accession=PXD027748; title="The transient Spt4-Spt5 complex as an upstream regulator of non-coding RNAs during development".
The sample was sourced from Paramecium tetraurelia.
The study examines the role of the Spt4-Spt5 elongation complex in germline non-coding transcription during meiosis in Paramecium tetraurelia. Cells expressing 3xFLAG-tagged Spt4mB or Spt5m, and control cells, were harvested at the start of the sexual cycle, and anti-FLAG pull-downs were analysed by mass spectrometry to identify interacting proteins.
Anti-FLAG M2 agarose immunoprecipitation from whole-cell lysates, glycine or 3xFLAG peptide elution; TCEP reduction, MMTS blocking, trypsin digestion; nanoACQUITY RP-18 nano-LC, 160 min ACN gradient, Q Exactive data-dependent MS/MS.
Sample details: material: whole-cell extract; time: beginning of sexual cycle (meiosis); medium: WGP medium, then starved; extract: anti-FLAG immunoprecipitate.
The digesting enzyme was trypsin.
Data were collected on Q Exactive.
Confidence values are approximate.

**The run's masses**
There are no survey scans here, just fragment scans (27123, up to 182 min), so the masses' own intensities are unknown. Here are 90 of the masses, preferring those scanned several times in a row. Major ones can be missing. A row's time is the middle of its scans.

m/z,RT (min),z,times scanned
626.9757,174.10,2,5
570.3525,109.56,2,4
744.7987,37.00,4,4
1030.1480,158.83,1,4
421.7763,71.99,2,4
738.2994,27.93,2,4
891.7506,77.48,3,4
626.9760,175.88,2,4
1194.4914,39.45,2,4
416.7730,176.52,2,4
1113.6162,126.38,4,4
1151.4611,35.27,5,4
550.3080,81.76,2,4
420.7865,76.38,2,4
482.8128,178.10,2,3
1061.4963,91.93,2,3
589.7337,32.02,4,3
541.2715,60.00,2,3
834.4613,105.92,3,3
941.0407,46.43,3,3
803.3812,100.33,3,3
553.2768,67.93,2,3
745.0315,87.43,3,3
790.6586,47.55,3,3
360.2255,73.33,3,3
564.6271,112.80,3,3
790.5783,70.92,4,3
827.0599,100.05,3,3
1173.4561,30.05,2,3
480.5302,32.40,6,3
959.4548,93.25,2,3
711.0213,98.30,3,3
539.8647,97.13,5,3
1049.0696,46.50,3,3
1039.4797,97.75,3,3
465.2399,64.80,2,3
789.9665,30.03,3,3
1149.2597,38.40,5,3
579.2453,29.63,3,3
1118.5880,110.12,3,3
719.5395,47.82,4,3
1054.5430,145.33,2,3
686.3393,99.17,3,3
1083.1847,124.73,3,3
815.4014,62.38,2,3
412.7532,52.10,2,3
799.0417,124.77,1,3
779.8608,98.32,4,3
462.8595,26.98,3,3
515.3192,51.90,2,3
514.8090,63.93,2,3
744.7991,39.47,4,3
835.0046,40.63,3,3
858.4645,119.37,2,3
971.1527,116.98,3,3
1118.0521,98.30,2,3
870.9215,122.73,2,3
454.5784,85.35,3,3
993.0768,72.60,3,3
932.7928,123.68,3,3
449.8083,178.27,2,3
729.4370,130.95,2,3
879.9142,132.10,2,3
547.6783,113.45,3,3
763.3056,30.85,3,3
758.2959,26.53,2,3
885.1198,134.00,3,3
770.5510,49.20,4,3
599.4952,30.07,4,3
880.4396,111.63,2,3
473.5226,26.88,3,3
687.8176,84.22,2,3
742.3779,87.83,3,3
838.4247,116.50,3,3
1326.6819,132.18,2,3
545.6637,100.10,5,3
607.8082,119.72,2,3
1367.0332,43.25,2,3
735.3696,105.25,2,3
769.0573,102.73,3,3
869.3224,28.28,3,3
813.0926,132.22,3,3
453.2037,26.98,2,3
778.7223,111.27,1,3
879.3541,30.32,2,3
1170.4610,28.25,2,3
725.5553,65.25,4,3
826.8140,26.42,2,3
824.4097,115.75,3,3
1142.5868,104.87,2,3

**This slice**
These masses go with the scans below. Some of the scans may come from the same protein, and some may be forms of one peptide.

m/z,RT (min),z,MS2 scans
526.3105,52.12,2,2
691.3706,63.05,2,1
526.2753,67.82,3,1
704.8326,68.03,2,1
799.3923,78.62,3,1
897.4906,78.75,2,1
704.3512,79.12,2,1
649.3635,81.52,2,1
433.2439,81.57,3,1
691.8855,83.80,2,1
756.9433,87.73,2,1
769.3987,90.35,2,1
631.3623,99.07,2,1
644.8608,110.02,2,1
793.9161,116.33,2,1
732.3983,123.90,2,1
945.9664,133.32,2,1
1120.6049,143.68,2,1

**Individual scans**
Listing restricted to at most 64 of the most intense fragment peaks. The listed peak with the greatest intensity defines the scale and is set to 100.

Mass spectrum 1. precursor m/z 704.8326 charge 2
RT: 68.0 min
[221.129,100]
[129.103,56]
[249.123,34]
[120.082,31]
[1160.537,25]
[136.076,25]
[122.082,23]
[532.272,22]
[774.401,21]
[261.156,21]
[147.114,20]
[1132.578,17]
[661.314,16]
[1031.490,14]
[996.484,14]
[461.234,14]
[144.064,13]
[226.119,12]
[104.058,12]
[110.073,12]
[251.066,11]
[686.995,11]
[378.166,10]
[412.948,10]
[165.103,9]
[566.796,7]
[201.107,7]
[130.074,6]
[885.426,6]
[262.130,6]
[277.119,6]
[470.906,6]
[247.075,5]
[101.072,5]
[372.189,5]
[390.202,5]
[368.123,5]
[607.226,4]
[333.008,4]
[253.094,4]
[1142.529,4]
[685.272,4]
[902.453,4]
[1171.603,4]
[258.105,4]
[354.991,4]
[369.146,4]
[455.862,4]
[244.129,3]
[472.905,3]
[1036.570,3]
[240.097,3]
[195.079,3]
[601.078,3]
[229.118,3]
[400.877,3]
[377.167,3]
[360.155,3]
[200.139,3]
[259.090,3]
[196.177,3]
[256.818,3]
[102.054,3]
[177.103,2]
Annotated peaks: y1 +K at 147.114, y2 +N at 261.156, y3 +E at 390.202, y4 +A at 461.234, y5 +A at 532.272, y6 +E at 661.314, y7 +L at 774.401, y8 +Q at 902.453, y9 +E at 1031.490, y10 +E at 1160.537, b2 +TF at 249.123, b3 +E at 378.166, y1-H2O at 129.103, y2-NH3 at 244.129, y3-H2O at 372.189, y8-NH3 at 885.426, y10-H2O at 1142.529, b3-H2O at 360.155, a2 at 221.129, internal-EE at 259.090, internal-FE at 277.119, imm. Q at 101.072, imm. E at 102.054, imm. F at 120.082
Suggested sequence: TFEEQLEAAENK
Certainty: 99%
Protein: PCI domain-containing protein (GSPATT00030068001, A0BLL8)

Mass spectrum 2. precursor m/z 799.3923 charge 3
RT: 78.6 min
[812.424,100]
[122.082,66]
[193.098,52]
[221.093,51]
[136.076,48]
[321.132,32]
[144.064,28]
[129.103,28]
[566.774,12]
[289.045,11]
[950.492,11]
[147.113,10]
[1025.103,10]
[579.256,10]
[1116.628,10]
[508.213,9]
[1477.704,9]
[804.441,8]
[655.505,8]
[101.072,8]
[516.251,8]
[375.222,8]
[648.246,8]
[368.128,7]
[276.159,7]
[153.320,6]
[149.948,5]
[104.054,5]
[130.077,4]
Annotated peaks: y1 +K at 147.113, y2 +E at 276.159, y3 +V at 375.222, y7 at 804.441, y11 at 1116.628, y16 2+ at 812.424, y18 2+ +YL at 950.492, b2 +GY at 221.093, y1-H2O at 129.103, a2 at 193.098, internal-TCY at 368.128, internal-PGTDH at 508.213, internal-PGTDHA at 579.256, imm. Q at 101.072, imm. Y at 136.076
Suggested sequence: GYATCYLPGTDHAGIATQTVVEK selected as M+1
Certainty: 90%
Protein: valine--tRNA ligase (GSPATT00034469001, A0C2H4)

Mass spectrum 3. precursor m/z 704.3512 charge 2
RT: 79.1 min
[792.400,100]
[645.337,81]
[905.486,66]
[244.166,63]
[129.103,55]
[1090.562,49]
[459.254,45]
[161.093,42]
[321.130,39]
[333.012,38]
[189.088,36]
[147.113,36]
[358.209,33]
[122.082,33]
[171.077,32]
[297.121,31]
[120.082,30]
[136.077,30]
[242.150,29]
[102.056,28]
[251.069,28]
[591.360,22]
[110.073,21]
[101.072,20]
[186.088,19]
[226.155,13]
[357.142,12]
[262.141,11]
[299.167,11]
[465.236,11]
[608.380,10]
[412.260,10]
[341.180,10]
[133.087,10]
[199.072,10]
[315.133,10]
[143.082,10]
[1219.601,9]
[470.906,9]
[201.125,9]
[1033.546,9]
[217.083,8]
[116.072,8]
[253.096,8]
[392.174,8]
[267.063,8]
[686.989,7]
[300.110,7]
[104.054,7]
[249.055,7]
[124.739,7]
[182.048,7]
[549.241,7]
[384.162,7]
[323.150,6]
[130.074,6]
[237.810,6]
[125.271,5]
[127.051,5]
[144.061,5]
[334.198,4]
Annotated peaks: y1 +K at 147.113, y2 +P at 244.166, y3 +N at 358.209, y4 +T at 459.254, y5 +W at 645.337, y6 +F at 792.400, y7 +L at 905.486, y8 +Q at 1033.546, y9 +G at 1090.562, y10 +E at 1219.601, b2 +TS at 189.088, y1-H2O at 129.103, y2-H2O at 226.155, y3-NH3 at 341.180, b2-H2O at 171.077, b4-H2O at 357.142, a2 at 161.093, internal-GQ at 186.088, internal-SE-H2O at 199.072, internal-SE at 217.083, internal-QL at 242.150, internal-FWTN at 549.241, imm. Q at 101.072, imm. E at 102.056, imm. F at 120.082
Suggested sequence: TSEGQLFWTNPK
Certainty: 99%
Protein: Ubiquitin-activating enzyme E1 C-terminal domain-containing protein (GSPATT00020714001, A0DVJ4)

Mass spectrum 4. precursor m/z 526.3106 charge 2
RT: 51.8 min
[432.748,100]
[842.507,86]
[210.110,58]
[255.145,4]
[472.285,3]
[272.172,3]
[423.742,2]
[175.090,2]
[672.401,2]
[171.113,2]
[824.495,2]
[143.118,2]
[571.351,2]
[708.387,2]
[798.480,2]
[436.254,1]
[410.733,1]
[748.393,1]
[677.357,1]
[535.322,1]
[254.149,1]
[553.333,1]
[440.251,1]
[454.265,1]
Annotated peaks: b6 at 571.351, b5-H2O at 440.251, b6-H2O at 553.333
Suggested sequence: SLLGSLGLYK selected as M+1
Certainty: 30%
Protein: Arl_A57 protein (arl_A57, Q3SD10), if the peptide is right

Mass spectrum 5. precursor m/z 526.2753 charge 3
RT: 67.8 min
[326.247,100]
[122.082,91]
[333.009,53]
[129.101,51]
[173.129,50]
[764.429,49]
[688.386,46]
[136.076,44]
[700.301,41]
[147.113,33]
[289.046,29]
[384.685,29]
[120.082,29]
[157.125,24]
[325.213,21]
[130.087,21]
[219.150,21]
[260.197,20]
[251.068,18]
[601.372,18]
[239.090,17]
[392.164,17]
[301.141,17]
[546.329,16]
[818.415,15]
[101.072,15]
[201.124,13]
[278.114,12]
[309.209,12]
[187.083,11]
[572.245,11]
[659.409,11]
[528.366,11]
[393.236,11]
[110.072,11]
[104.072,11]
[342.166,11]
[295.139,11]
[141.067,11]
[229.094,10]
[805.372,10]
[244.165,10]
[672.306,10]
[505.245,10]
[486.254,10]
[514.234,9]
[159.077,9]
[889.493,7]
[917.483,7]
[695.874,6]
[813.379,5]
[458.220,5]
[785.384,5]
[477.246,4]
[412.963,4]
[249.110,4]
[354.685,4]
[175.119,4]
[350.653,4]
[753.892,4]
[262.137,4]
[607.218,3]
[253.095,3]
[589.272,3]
Annotated peaks: y1 +K at 147.113, y2 +I at 260.197, y4 2+ +NL at 244.165, y5 +N at 601.372, y6 +Y at 764.429, y11 2+ at 695.874, b5 at 572.245, b6 +Q at 700.301, b6 2+ at 350.653, b7 +L at 813.379, y1-H2O at 129.101, y1-NH3 at 130.087, b5-NH3 2+ at 278.114, a2 at 159.077, a6 at 672.306, a7 at 785.384, internal-DRNQ at 514.234, imm. Q at 101.072, imm. Y at 136.076
Suggested sequence: ADDRNQLYNNLIK
Certainty: 99%
Protein: PCI domain-containing protein (GSPATT00030068001, A0BLL8)

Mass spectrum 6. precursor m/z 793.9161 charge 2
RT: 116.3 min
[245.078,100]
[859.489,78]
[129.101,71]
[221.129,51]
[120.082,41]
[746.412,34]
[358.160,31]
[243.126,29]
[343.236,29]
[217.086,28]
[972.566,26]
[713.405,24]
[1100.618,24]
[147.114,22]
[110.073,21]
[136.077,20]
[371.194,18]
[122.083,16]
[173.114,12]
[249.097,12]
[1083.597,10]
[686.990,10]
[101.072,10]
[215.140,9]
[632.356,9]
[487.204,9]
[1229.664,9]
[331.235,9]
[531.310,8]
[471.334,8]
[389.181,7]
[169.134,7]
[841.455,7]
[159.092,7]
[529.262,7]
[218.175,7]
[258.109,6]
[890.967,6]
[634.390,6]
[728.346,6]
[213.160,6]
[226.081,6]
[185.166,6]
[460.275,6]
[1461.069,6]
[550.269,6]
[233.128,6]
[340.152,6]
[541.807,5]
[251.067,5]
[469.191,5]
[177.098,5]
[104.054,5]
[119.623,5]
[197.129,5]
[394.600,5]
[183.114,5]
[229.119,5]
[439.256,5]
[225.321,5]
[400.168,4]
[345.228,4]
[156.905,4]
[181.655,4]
Annotated peaks: y1 +K at 147.114, y3 +LA at 331.235, y4 +E at 460.275, y5 +A at 531.310, y6 +T at 632.356, y7 +N at 746.412, y8 +L at 859.489, y9 +I at 972.566, y10 +Q at 1100.618, y11 +E at 1229.664, b2 +DE at 245.078, b3 +L at 358.160, b4 +E at 487.204, b6 +QI at 728.346, y1-H2O at 129.101, y10-NH3 at 1083.597, y10-H2O 2+ at 541.807, b3-H2O at 340.152, b4-H2O at 469.191, a2 at 217.086, internal-EQ at 258.109, internal-LEQ at 371.194, imm. Q at 101.072
Suggested sequence: DELEQILNTAELAK
Certainty: 99%
Protein: Arl_A57 protein (arl_A57, Q3SD10)

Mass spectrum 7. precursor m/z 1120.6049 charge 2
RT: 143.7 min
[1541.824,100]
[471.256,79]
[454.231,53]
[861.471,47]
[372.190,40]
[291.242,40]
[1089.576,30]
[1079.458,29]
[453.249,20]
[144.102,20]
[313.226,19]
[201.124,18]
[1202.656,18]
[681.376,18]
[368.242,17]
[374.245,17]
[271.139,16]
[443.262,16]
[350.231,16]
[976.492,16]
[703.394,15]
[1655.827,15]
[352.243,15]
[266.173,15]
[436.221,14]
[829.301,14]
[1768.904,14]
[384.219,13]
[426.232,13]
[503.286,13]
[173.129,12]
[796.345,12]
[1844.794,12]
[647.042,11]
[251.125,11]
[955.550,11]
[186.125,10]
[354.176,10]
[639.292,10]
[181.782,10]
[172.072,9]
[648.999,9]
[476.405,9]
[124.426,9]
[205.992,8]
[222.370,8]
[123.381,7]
Annotated peaks: y3 +NLK at 374.245, y4 +E at 503.286, y6 +SL at 703.394, y8 +GT at 861.471, y9 +D at 976.492, y10 +I at 1089.576, y11 +I at 1202.656, y14 +PLE at 1541.824, b2 +SL at 201.124, b4 +GN at 372.190, b5 +V at 471.256, b4-H2O at 354.176, b5-H2O at 453.249, b5-NH3 at 454.231, a2 at 173.129, a5 at 443.262, internal-GN at 172.072, internal-GNV at 271.139
Suggested sequence: SLGNVIDPLEIIDGTSLENLK
Certainty: 99%
Protein: valine--tRNA ligase (GSPATT00034469001, A0C2H4)

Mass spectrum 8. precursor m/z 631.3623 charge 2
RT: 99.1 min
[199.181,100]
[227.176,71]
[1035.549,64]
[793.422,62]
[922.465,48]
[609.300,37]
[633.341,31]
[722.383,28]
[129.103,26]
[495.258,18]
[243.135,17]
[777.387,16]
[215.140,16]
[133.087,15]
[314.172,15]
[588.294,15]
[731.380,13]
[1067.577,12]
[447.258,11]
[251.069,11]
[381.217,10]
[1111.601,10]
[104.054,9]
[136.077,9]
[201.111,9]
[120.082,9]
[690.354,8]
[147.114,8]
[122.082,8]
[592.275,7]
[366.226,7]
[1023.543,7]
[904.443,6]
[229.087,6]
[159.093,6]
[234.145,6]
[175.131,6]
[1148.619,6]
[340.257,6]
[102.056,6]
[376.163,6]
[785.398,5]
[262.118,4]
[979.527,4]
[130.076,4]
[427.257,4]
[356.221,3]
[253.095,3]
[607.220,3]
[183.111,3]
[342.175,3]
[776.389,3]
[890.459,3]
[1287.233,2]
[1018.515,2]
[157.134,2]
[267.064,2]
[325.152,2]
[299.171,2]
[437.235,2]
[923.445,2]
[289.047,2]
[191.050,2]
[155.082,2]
Annotated peaks: y1 +K at 147.114, y2 +S at 234.145, y3 +F at 381.217, y4 +N at 495.258, y5 +N at 609.300, y6 +I at 722.383, y7 +A at 793.422, y8 +E at 922.465, y9 +L at 1035.549, b2 +LL at 227.176, b3 +L at 340.257, y1-H2O at 129.103, y5-NH3 at 592.275, y7-NH3 at 776.389, y9-NH3 at 1018.515, a2 at 199.181, internal-LE-CO at 215.140, internal-LE at 243.135, internal-NF at 262.118, internal-AIN at 299.171, internal-LEA at 314.172, internal-INN at 342.175, internal-LLE at 356.221, internal-NNF at 376.163, internal-LLEA at 427.257, imm. E at 102.056, imm. F at 120.082
Suggested sequence: LLLEAINNFSK
Certainty: 99%
Protein: Centrin-binding protein, putative (PtCenBP1, Q3SE25)

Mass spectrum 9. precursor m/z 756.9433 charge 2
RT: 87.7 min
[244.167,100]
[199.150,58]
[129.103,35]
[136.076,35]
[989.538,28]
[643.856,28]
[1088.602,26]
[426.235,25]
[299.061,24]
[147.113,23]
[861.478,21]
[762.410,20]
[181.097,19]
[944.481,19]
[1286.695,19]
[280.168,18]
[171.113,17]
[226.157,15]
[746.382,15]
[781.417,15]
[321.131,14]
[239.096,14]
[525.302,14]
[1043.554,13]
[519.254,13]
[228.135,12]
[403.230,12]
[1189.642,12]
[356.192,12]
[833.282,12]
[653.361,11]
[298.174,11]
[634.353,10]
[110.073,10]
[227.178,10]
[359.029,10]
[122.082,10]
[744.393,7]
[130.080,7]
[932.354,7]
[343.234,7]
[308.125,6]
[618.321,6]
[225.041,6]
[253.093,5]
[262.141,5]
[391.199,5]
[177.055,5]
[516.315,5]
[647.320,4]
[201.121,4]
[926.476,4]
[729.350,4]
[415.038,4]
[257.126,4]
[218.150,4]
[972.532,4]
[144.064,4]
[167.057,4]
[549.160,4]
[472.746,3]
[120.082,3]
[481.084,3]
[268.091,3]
Annotated peaks: y1 +K at 147.113, y2 +P at 244.167, y3 +V at 343.234, y5 +QY at 634.353, y6 +Q at 762.410, y7 +V at 861.478, y8 +Q at 989.538, y9 +V at 1088.602, y10 +T at 1189.642, y11 +P at 1286.695, y11 2+ at 643.856, b2 +IL at 227.178, y1-H2O at 129.103, y8-NH3 at 972.532, internal-PTV at 298.174, internal-QVQ at 356.192, internal-PTVQ at 426.235, internal-VQQY at 519.254, internal-PTVQV at 525.302, internal-PTVQVQ at 653.361, imm. Y at 136.076
Suggested sequence: ILPTVQVQQYVPK
Certainty: 99%
Protein: Ubiquitin-activating enzyme E1 C-terminal domain-containing protein (GSPATT00020714001, A0DVJ4)

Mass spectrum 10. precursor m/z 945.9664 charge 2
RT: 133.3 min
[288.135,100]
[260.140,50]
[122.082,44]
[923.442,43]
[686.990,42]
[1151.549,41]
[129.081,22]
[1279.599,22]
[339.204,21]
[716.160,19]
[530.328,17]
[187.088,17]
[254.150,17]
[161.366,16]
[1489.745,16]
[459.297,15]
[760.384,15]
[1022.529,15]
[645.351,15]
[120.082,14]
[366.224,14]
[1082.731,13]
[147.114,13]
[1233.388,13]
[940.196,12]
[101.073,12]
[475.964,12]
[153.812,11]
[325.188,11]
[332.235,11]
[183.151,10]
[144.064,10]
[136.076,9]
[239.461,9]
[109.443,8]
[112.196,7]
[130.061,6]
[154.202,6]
Annotated peaks: y1 +K at 147.114, y4 +QAL at 459.297, y5 +A at 530.328, y6 +D at 645.351, y7 +D at 760.384, y8 +Y at 923.442, y9 +V at 1022.529, y10 +E at 1151.549, y11 +Q at 1279.599, y13 +PL at 1489.745, b2 +TW at 288.135, a2 at 260.140, internal-NPL at 325.188, internal-PLQ at 339.204, imm. Y at 136.076
Suggested sequence: TWNPLQEVYDDAQALK
Certainty: 99%
Protein: Centrin-binding protein, putative (PtCenBP1, Q3SE25)

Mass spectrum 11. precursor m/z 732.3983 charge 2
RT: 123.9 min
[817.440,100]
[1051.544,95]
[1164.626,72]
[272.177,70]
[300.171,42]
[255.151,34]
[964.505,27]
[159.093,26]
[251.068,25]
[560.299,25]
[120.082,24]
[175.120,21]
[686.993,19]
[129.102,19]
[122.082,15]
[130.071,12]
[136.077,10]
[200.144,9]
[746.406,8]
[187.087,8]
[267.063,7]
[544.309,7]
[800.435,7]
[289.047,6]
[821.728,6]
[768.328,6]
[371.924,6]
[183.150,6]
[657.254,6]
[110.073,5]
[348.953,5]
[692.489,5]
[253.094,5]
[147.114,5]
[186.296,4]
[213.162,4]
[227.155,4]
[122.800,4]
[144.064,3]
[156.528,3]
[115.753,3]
Annotated peaks: y1 +R at 175.120, y7 at 817.440, y8 +F at 964.505, y9 +S at 1051.544, y10 +I at 1164.626, b2 +WL at 300.171, a2 at 272.177, imm. F at 120.082, imm. W at 159.093
Suggested sequence: WLISFPTTLTER
Certainty: 90%
Protein: Uncharacterized protein (GSPATT00013301001, A0D468)

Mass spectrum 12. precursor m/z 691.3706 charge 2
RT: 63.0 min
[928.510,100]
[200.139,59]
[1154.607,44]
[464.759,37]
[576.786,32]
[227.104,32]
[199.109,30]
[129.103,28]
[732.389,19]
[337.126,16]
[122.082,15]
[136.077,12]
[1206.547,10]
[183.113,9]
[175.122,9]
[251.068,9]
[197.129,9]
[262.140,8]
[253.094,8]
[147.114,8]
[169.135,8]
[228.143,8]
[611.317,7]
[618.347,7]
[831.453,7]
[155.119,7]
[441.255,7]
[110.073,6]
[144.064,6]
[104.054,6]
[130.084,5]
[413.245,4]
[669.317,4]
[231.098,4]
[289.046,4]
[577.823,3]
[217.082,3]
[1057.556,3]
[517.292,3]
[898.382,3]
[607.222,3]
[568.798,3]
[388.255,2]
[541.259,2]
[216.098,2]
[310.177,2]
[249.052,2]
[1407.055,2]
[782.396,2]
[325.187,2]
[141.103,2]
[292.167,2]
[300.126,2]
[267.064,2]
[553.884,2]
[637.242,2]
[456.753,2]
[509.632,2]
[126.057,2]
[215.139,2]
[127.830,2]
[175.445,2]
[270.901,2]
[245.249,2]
Annotated peaks: y1 +K at 147.114, y3 +QL at 388.255, y4 +E at 517.292, y5 +T at 618.347, y6 +N at 732.389, y7 +V at 831.453, y8 +P at 928.510, y8 2+ at 464.759, y9 +E at 1057.556, y10 +P at 1154.607, b3 +NLP at 325.187, y1-H2O at 129.103, y1-NH3 at 130.084, y10-H2O 2+ at 568.798, a2 at 200.139, internal-PV-CO at 169.135, internal-PV at 197.129, internal-PE-CO at 199.109, internal-NT at 216.098, internal-PE at 227.104, internal-TE at 231.098, internal-PVNTE at 541.259, internal-PVNTEQ at 669.317
Suggested sequence: NLPEPVNTEQLK
Certainty: 99%
Protein: Centrin-binding protein, putative (PtCenBP1, Q3SE25)

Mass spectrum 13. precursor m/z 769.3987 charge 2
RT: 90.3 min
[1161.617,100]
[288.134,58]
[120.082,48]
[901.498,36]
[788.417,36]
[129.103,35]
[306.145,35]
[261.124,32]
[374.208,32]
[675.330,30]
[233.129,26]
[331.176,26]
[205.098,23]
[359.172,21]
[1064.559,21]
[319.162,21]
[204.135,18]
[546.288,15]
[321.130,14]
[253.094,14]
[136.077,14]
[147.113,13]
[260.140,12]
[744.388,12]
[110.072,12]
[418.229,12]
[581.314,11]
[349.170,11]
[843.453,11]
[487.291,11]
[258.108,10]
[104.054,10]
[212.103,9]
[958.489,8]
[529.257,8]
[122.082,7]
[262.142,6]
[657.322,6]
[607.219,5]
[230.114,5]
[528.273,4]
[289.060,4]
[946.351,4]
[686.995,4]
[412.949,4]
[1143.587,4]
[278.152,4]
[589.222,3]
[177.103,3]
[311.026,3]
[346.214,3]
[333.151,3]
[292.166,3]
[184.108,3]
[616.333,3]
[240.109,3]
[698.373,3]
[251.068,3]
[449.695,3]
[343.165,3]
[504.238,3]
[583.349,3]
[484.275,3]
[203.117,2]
Annotated peaks: y1 +K at 147.113, y2 +G at 204.135, y3 +D at 319.162, y4 +V at 418.229, y5 +Q at 546.288, y6 +E at 675.330, y7 +I at 788.417, y8 +L at 901.498, y9 +Y at 1064.559, y10 +P at 1161.617, y10 2+ at 581.314, b2 +FG at 205.098, b3 +T at 306.145, y1-H2O at 129.103, y5-H2O at 528.273, y5-NH3 at 529.257, y6-H2O at 657.322, b3-H2O at 288.134, b4-H2O at 359.172, a2 at 177.103, a3 at 278.152, internal-GTA-H2O at 212.103, internal-GTA at 230.114, internal-PY-CO at 233.129, internal-EQ at 258.108, internal-PY at 261.124, internal-PYL at 374.208, internal-LIEQ at 484.275, internal-PYLI at 487.291, internal-PYLIE at 616.333, imm. F at 120.082, imm. Y at 136.077
Suggested sequence: FGTAPYLIEQVDGK
Certainty: 99%
Protein: Uncharacterized protein (GSPATT00013301001, A0D468)

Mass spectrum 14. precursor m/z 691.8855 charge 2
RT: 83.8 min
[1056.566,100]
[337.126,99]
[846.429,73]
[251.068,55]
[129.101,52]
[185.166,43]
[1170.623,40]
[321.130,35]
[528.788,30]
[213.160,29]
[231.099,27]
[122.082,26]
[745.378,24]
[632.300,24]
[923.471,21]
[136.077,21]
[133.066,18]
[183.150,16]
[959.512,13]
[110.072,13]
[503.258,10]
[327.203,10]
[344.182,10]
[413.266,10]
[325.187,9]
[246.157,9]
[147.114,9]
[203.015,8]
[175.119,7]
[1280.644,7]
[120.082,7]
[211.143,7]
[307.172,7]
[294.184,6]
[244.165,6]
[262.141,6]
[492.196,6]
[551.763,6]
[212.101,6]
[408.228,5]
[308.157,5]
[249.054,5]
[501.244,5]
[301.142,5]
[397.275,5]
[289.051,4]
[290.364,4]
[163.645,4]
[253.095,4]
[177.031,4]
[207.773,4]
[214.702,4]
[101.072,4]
Annotated peaks: y1 +R at 175.119, y2 +A at 246.157, y4 +QE at 503.258, y5 +E at 632.300, y6 +I at 745.378, y7 +T at 846.429, y8 +L at 959.512, y9 +P at 1056.566, y9 2+ at 528.788, y10 +N at 1170.623, b2 +IV at 213.160, b3 +N at 327.203, a2 at 185.166, internal-PL-CO at 183.150, internal-PL at 211.143, internal-NP at 212.101, internal-NPL at 325.187, internal-TIE at 344.182, imm. Q at 101.072
Suggested sequence: IVNPLTIEQEAR
Certainty: 99%
Protein: Uncharacterized protein (GSPATT00013301001, A0D468)

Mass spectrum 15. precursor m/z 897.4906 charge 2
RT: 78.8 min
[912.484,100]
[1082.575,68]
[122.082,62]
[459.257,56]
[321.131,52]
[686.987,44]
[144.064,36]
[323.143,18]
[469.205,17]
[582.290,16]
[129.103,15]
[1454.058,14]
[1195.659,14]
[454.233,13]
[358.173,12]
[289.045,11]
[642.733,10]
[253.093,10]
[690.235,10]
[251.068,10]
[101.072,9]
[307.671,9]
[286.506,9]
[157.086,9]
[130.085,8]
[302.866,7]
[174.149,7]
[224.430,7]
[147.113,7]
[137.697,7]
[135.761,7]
Annotated peaks: y1 +K at 147.113, y4 +PSQ at 459.257, y8 at 912.484, y10 +GL at 1082.575, y11 +I at 1195.659, b3 +QTQ at 358.173, y1-H2O at 129.103, y1-NH3 at 130.085, b4-NH3 at 469.205, b5-NH3 at 582.290, a1 at 101.072, internal-PVEQ at 454.233
Suggested sequence: QTQQLIGLPVEQPSQK
Certainty: 90%
Protein: Uncharacterized protein (GSPATT00013301001, A0D468)

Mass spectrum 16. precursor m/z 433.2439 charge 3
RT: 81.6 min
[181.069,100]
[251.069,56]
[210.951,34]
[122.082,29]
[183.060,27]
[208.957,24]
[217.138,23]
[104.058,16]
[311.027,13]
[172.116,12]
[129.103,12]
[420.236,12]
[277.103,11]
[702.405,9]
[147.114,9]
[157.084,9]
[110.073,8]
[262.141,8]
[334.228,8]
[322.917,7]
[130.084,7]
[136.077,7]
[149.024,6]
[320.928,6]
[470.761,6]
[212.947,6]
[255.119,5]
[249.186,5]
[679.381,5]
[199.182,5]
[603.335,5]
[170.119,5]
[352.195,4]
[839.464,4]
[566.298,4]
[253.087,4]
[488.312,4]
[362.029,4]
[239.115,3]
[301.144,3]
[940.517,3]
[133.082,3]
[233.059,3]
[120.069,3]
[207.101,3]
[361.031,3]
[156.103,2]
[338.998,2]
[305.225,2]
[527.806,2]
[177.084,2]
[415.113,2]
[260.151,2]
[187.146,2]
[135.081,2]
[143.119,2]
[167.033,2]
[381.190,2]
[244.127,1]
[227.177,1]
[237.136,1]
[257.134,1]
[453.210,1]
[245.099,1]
Annotated peaks: y1 +K at 147.114, y2 +D at 262.141, y4 +LI at 488.312, y5 +D at 603.335, y6 +V at 702.405, y7 +H at 839.464, y7 2+ at 420.236, y8 +T at 940.517, y8 2+ at 470.761, y1-H2O at 129.103, y1-NH3 at 130.084, y2-H2O at 244.127, a2 at 217.138, imm. H at 110.073
Suggested sequence: MILTHVDLIDK
Certainty: 99%
Protein: DNA-directed RNA polymerases I, II, and III subunit RPABC5 (GSPATT00012019001, A0D0A0)

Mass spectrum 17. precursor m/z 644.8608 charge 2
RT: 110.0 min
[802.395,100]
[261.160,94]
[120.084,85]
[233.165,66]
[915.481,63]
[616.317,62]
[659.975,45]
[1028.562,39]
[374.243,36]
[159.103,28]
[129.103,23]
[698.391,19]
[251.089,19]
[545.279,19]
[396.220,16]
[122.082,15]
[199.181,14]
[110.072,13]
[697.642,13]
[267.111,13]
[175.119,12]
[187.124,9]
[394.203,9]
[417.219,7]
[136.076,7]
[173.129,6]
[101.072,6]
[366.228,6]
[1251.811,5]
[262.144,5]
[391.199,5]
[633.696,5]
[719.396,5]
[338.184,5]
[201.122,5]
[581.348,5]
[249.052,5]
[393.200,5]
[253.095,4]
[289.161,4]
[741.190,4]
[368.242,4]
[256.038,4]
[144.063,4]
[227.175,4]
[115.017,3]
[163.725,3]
Annotated peaks: y1 +R at 175.119, y2 +N at 289.161, y3 +Q at 417.219, y4 +Q at 545.279, y5 +A at 616.317, y6 +W at 802.395, y7 +L at 915.481, y8 +L at 1028.562, b2 +LF at 261.160, b3 +L at 374.243, a2 at 233.165, internal-LL-CO at 199.181, internal-LL at 227.175, imm. Q at 101.072
Suggested sequence: LFLLWAQQNR
Certainty: 99%
Protein: Centrin-binding protein, putative (PtCenBP1, Q3SE25)

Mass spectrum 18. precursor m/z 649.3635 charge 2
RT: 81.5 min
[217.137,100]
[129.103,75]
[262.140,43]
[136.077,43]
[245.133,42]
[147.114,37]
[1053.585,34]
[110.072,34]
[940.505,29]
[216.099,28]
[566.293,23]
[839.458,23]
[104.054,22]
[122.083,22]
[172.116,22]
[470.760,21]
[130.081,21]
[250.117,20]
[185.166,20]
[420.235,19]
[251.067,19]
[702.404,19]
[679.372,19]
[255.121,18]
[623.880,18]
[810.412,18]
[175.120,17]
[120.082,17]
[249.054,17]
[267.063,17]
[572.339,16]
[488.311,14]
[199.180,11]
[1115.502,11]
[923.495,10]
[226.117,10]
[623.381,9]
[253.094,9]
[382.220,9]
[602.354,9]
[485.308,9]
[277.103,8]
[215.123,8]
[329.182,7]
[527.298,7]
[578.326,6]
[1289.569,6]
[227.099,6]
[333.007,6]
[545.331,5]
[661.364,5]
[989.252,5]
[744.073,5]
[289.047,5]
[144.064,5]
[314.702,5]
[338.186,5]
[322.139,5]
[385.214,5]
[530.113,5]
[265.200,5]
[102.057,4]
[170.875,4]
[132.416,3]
The same neutral mass as scan 16, at another charge and at about the same time. Shared peaks include that scan's y1, y2, y4, y6, y7, y7 2+, y8 and y8 2+.
Annotated peaks: y1 +K at 147.114, y2 +D at 262.140, y4 +LI at 488.311, y6 +VD at 702.404, y7 +H at 839.458, y7 2+ at 420.235, y8 +T at 940.505, y8 2+ at 470.760, y9 +L at 1053.585, y9 2+ at 527.298, b2 +MI at 245.133, b7 at 810.412, b8 +L at 923.495, y1-H2O at 129.103, a2 at 217.137, internal-THV at 338.186, imm. M at 104.054, imm. H at 110.072
Suggested sequence: MILTHVDLIDK
Certainty: 99%
Protein: DNA-directed RNA polymerases I, II, and III subunit RPABC5 (GSPATT00012019001, A0D0A0)

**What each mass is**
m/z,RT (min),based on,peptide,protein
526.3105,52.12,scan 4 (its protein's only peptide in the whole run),SLLGSLGLYK selected as M+1 (only a guess),"Arl_A57 protein (Q3SD10), if the peptide is right (rests on one peptide)"
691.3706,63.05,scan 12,NLPEPVNTEQLK,PtCenBP1
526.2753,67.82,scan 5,ADDRNQLYNNLIK,PCI domain-containing protein (A0BLL8)
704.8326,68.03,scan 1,TFEEQLEAAENK,PCI domain-containing protein (A0BLL8)
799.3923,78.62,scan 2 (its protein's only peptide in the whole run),GYATCYLPGTDHAGIATQTVVEK selected as M+1,valine--tRNA ligase (A0C2H4) (rests on one peptide)
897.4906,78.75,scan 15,QTQQLIGLPVEQPSQK,Uncharacterized protein (A0D468)
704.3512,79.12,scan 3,TSEGQLFWTNPK,Ubiquitin-activating enzyme E1 C-terminal domain-containing protein (A0DVJ4)
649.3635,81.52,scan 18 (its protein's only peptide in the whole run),MILTHVDLIDK,"DNA-directed RNA polymerases I, II, and III subunit RPABC5 (A0D0A0) (rests on one peptide)"
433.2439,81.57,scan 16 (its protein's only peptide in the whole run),MILTHVDLIDK,"DNA-directed RNA polymerases I, II, and III subunit RPABC5 (A0D0A0) (rests on one peptide)"
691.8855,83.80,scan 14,IVNPLTIEQEAR,Uncharacterized protein (A0D468)
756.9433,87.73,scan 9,ILPTVQVQQYVPK,Ubiquitin-activating enzyme E1 C-terminal domain-containing protein (A0DVJ4)
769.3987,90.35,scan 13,FGTAPYLIEQVDGK,Uncharacterized protein (A0D468)
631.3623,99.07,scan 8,LLLEAINNFSK,PtCenBP1
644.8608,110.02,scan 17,LFLLWAQQNR,PtCenBP1
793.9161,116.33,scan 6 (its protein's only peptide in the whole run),DELEQILNTAELAK,Arl_A57 protein (Q3SD10) (rests on one peptide)
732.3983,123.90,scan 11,WLISFPTTLTER,Uncharacterized protein (A0D468)
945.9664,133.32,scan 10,TWNPLQEVYDDAQALK,PtCenBP1
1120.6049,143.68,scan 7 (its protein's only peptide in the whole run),SLGNVIDPLEIIDGTSLENLK,valine--tRNA ligase (A0C2H4) (rests on one peptide)

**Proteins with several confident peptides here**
- Scans 1 and 5: 2 peptides of PCI domain-containing protein (GSPATT00030068001, A0BLL8). These scans cover residues 6-17 and 289-301 of its 319 residues.
- Scans 2 and 7: 2 peptides of valine--tRNA ligase (GSPATT00034469001, A0C2H4). These scans cover residues 155-177 and 645-665 of its 1039 residues.
- Scans 3 and 9: 2 peptides of Ubiquitin-activating enzyme E1 C-terminal domain-containing protein (GSPATT00020714001, A0DVJ4). These scans cover residues 201-212 and 256-268 of its 534 residues.
- Scans 8, 10, 12 and 17: 4 peptides of Centrin-binding protein, putative (PtCenBP1, Q3SE25). These scans cover residues 1020-1030, 1078-1089, 1142-1151 and 1325-1340 of its 3894 residues.
- Scans 11, 13, 14 and 15: 4 peptides of Uncharacterized protein (GSPATT00013301001, A0D468). These scans cover residues 1812-1825, 1969-1984, 2406-2417 and 3049-3060 of its 3447 residues.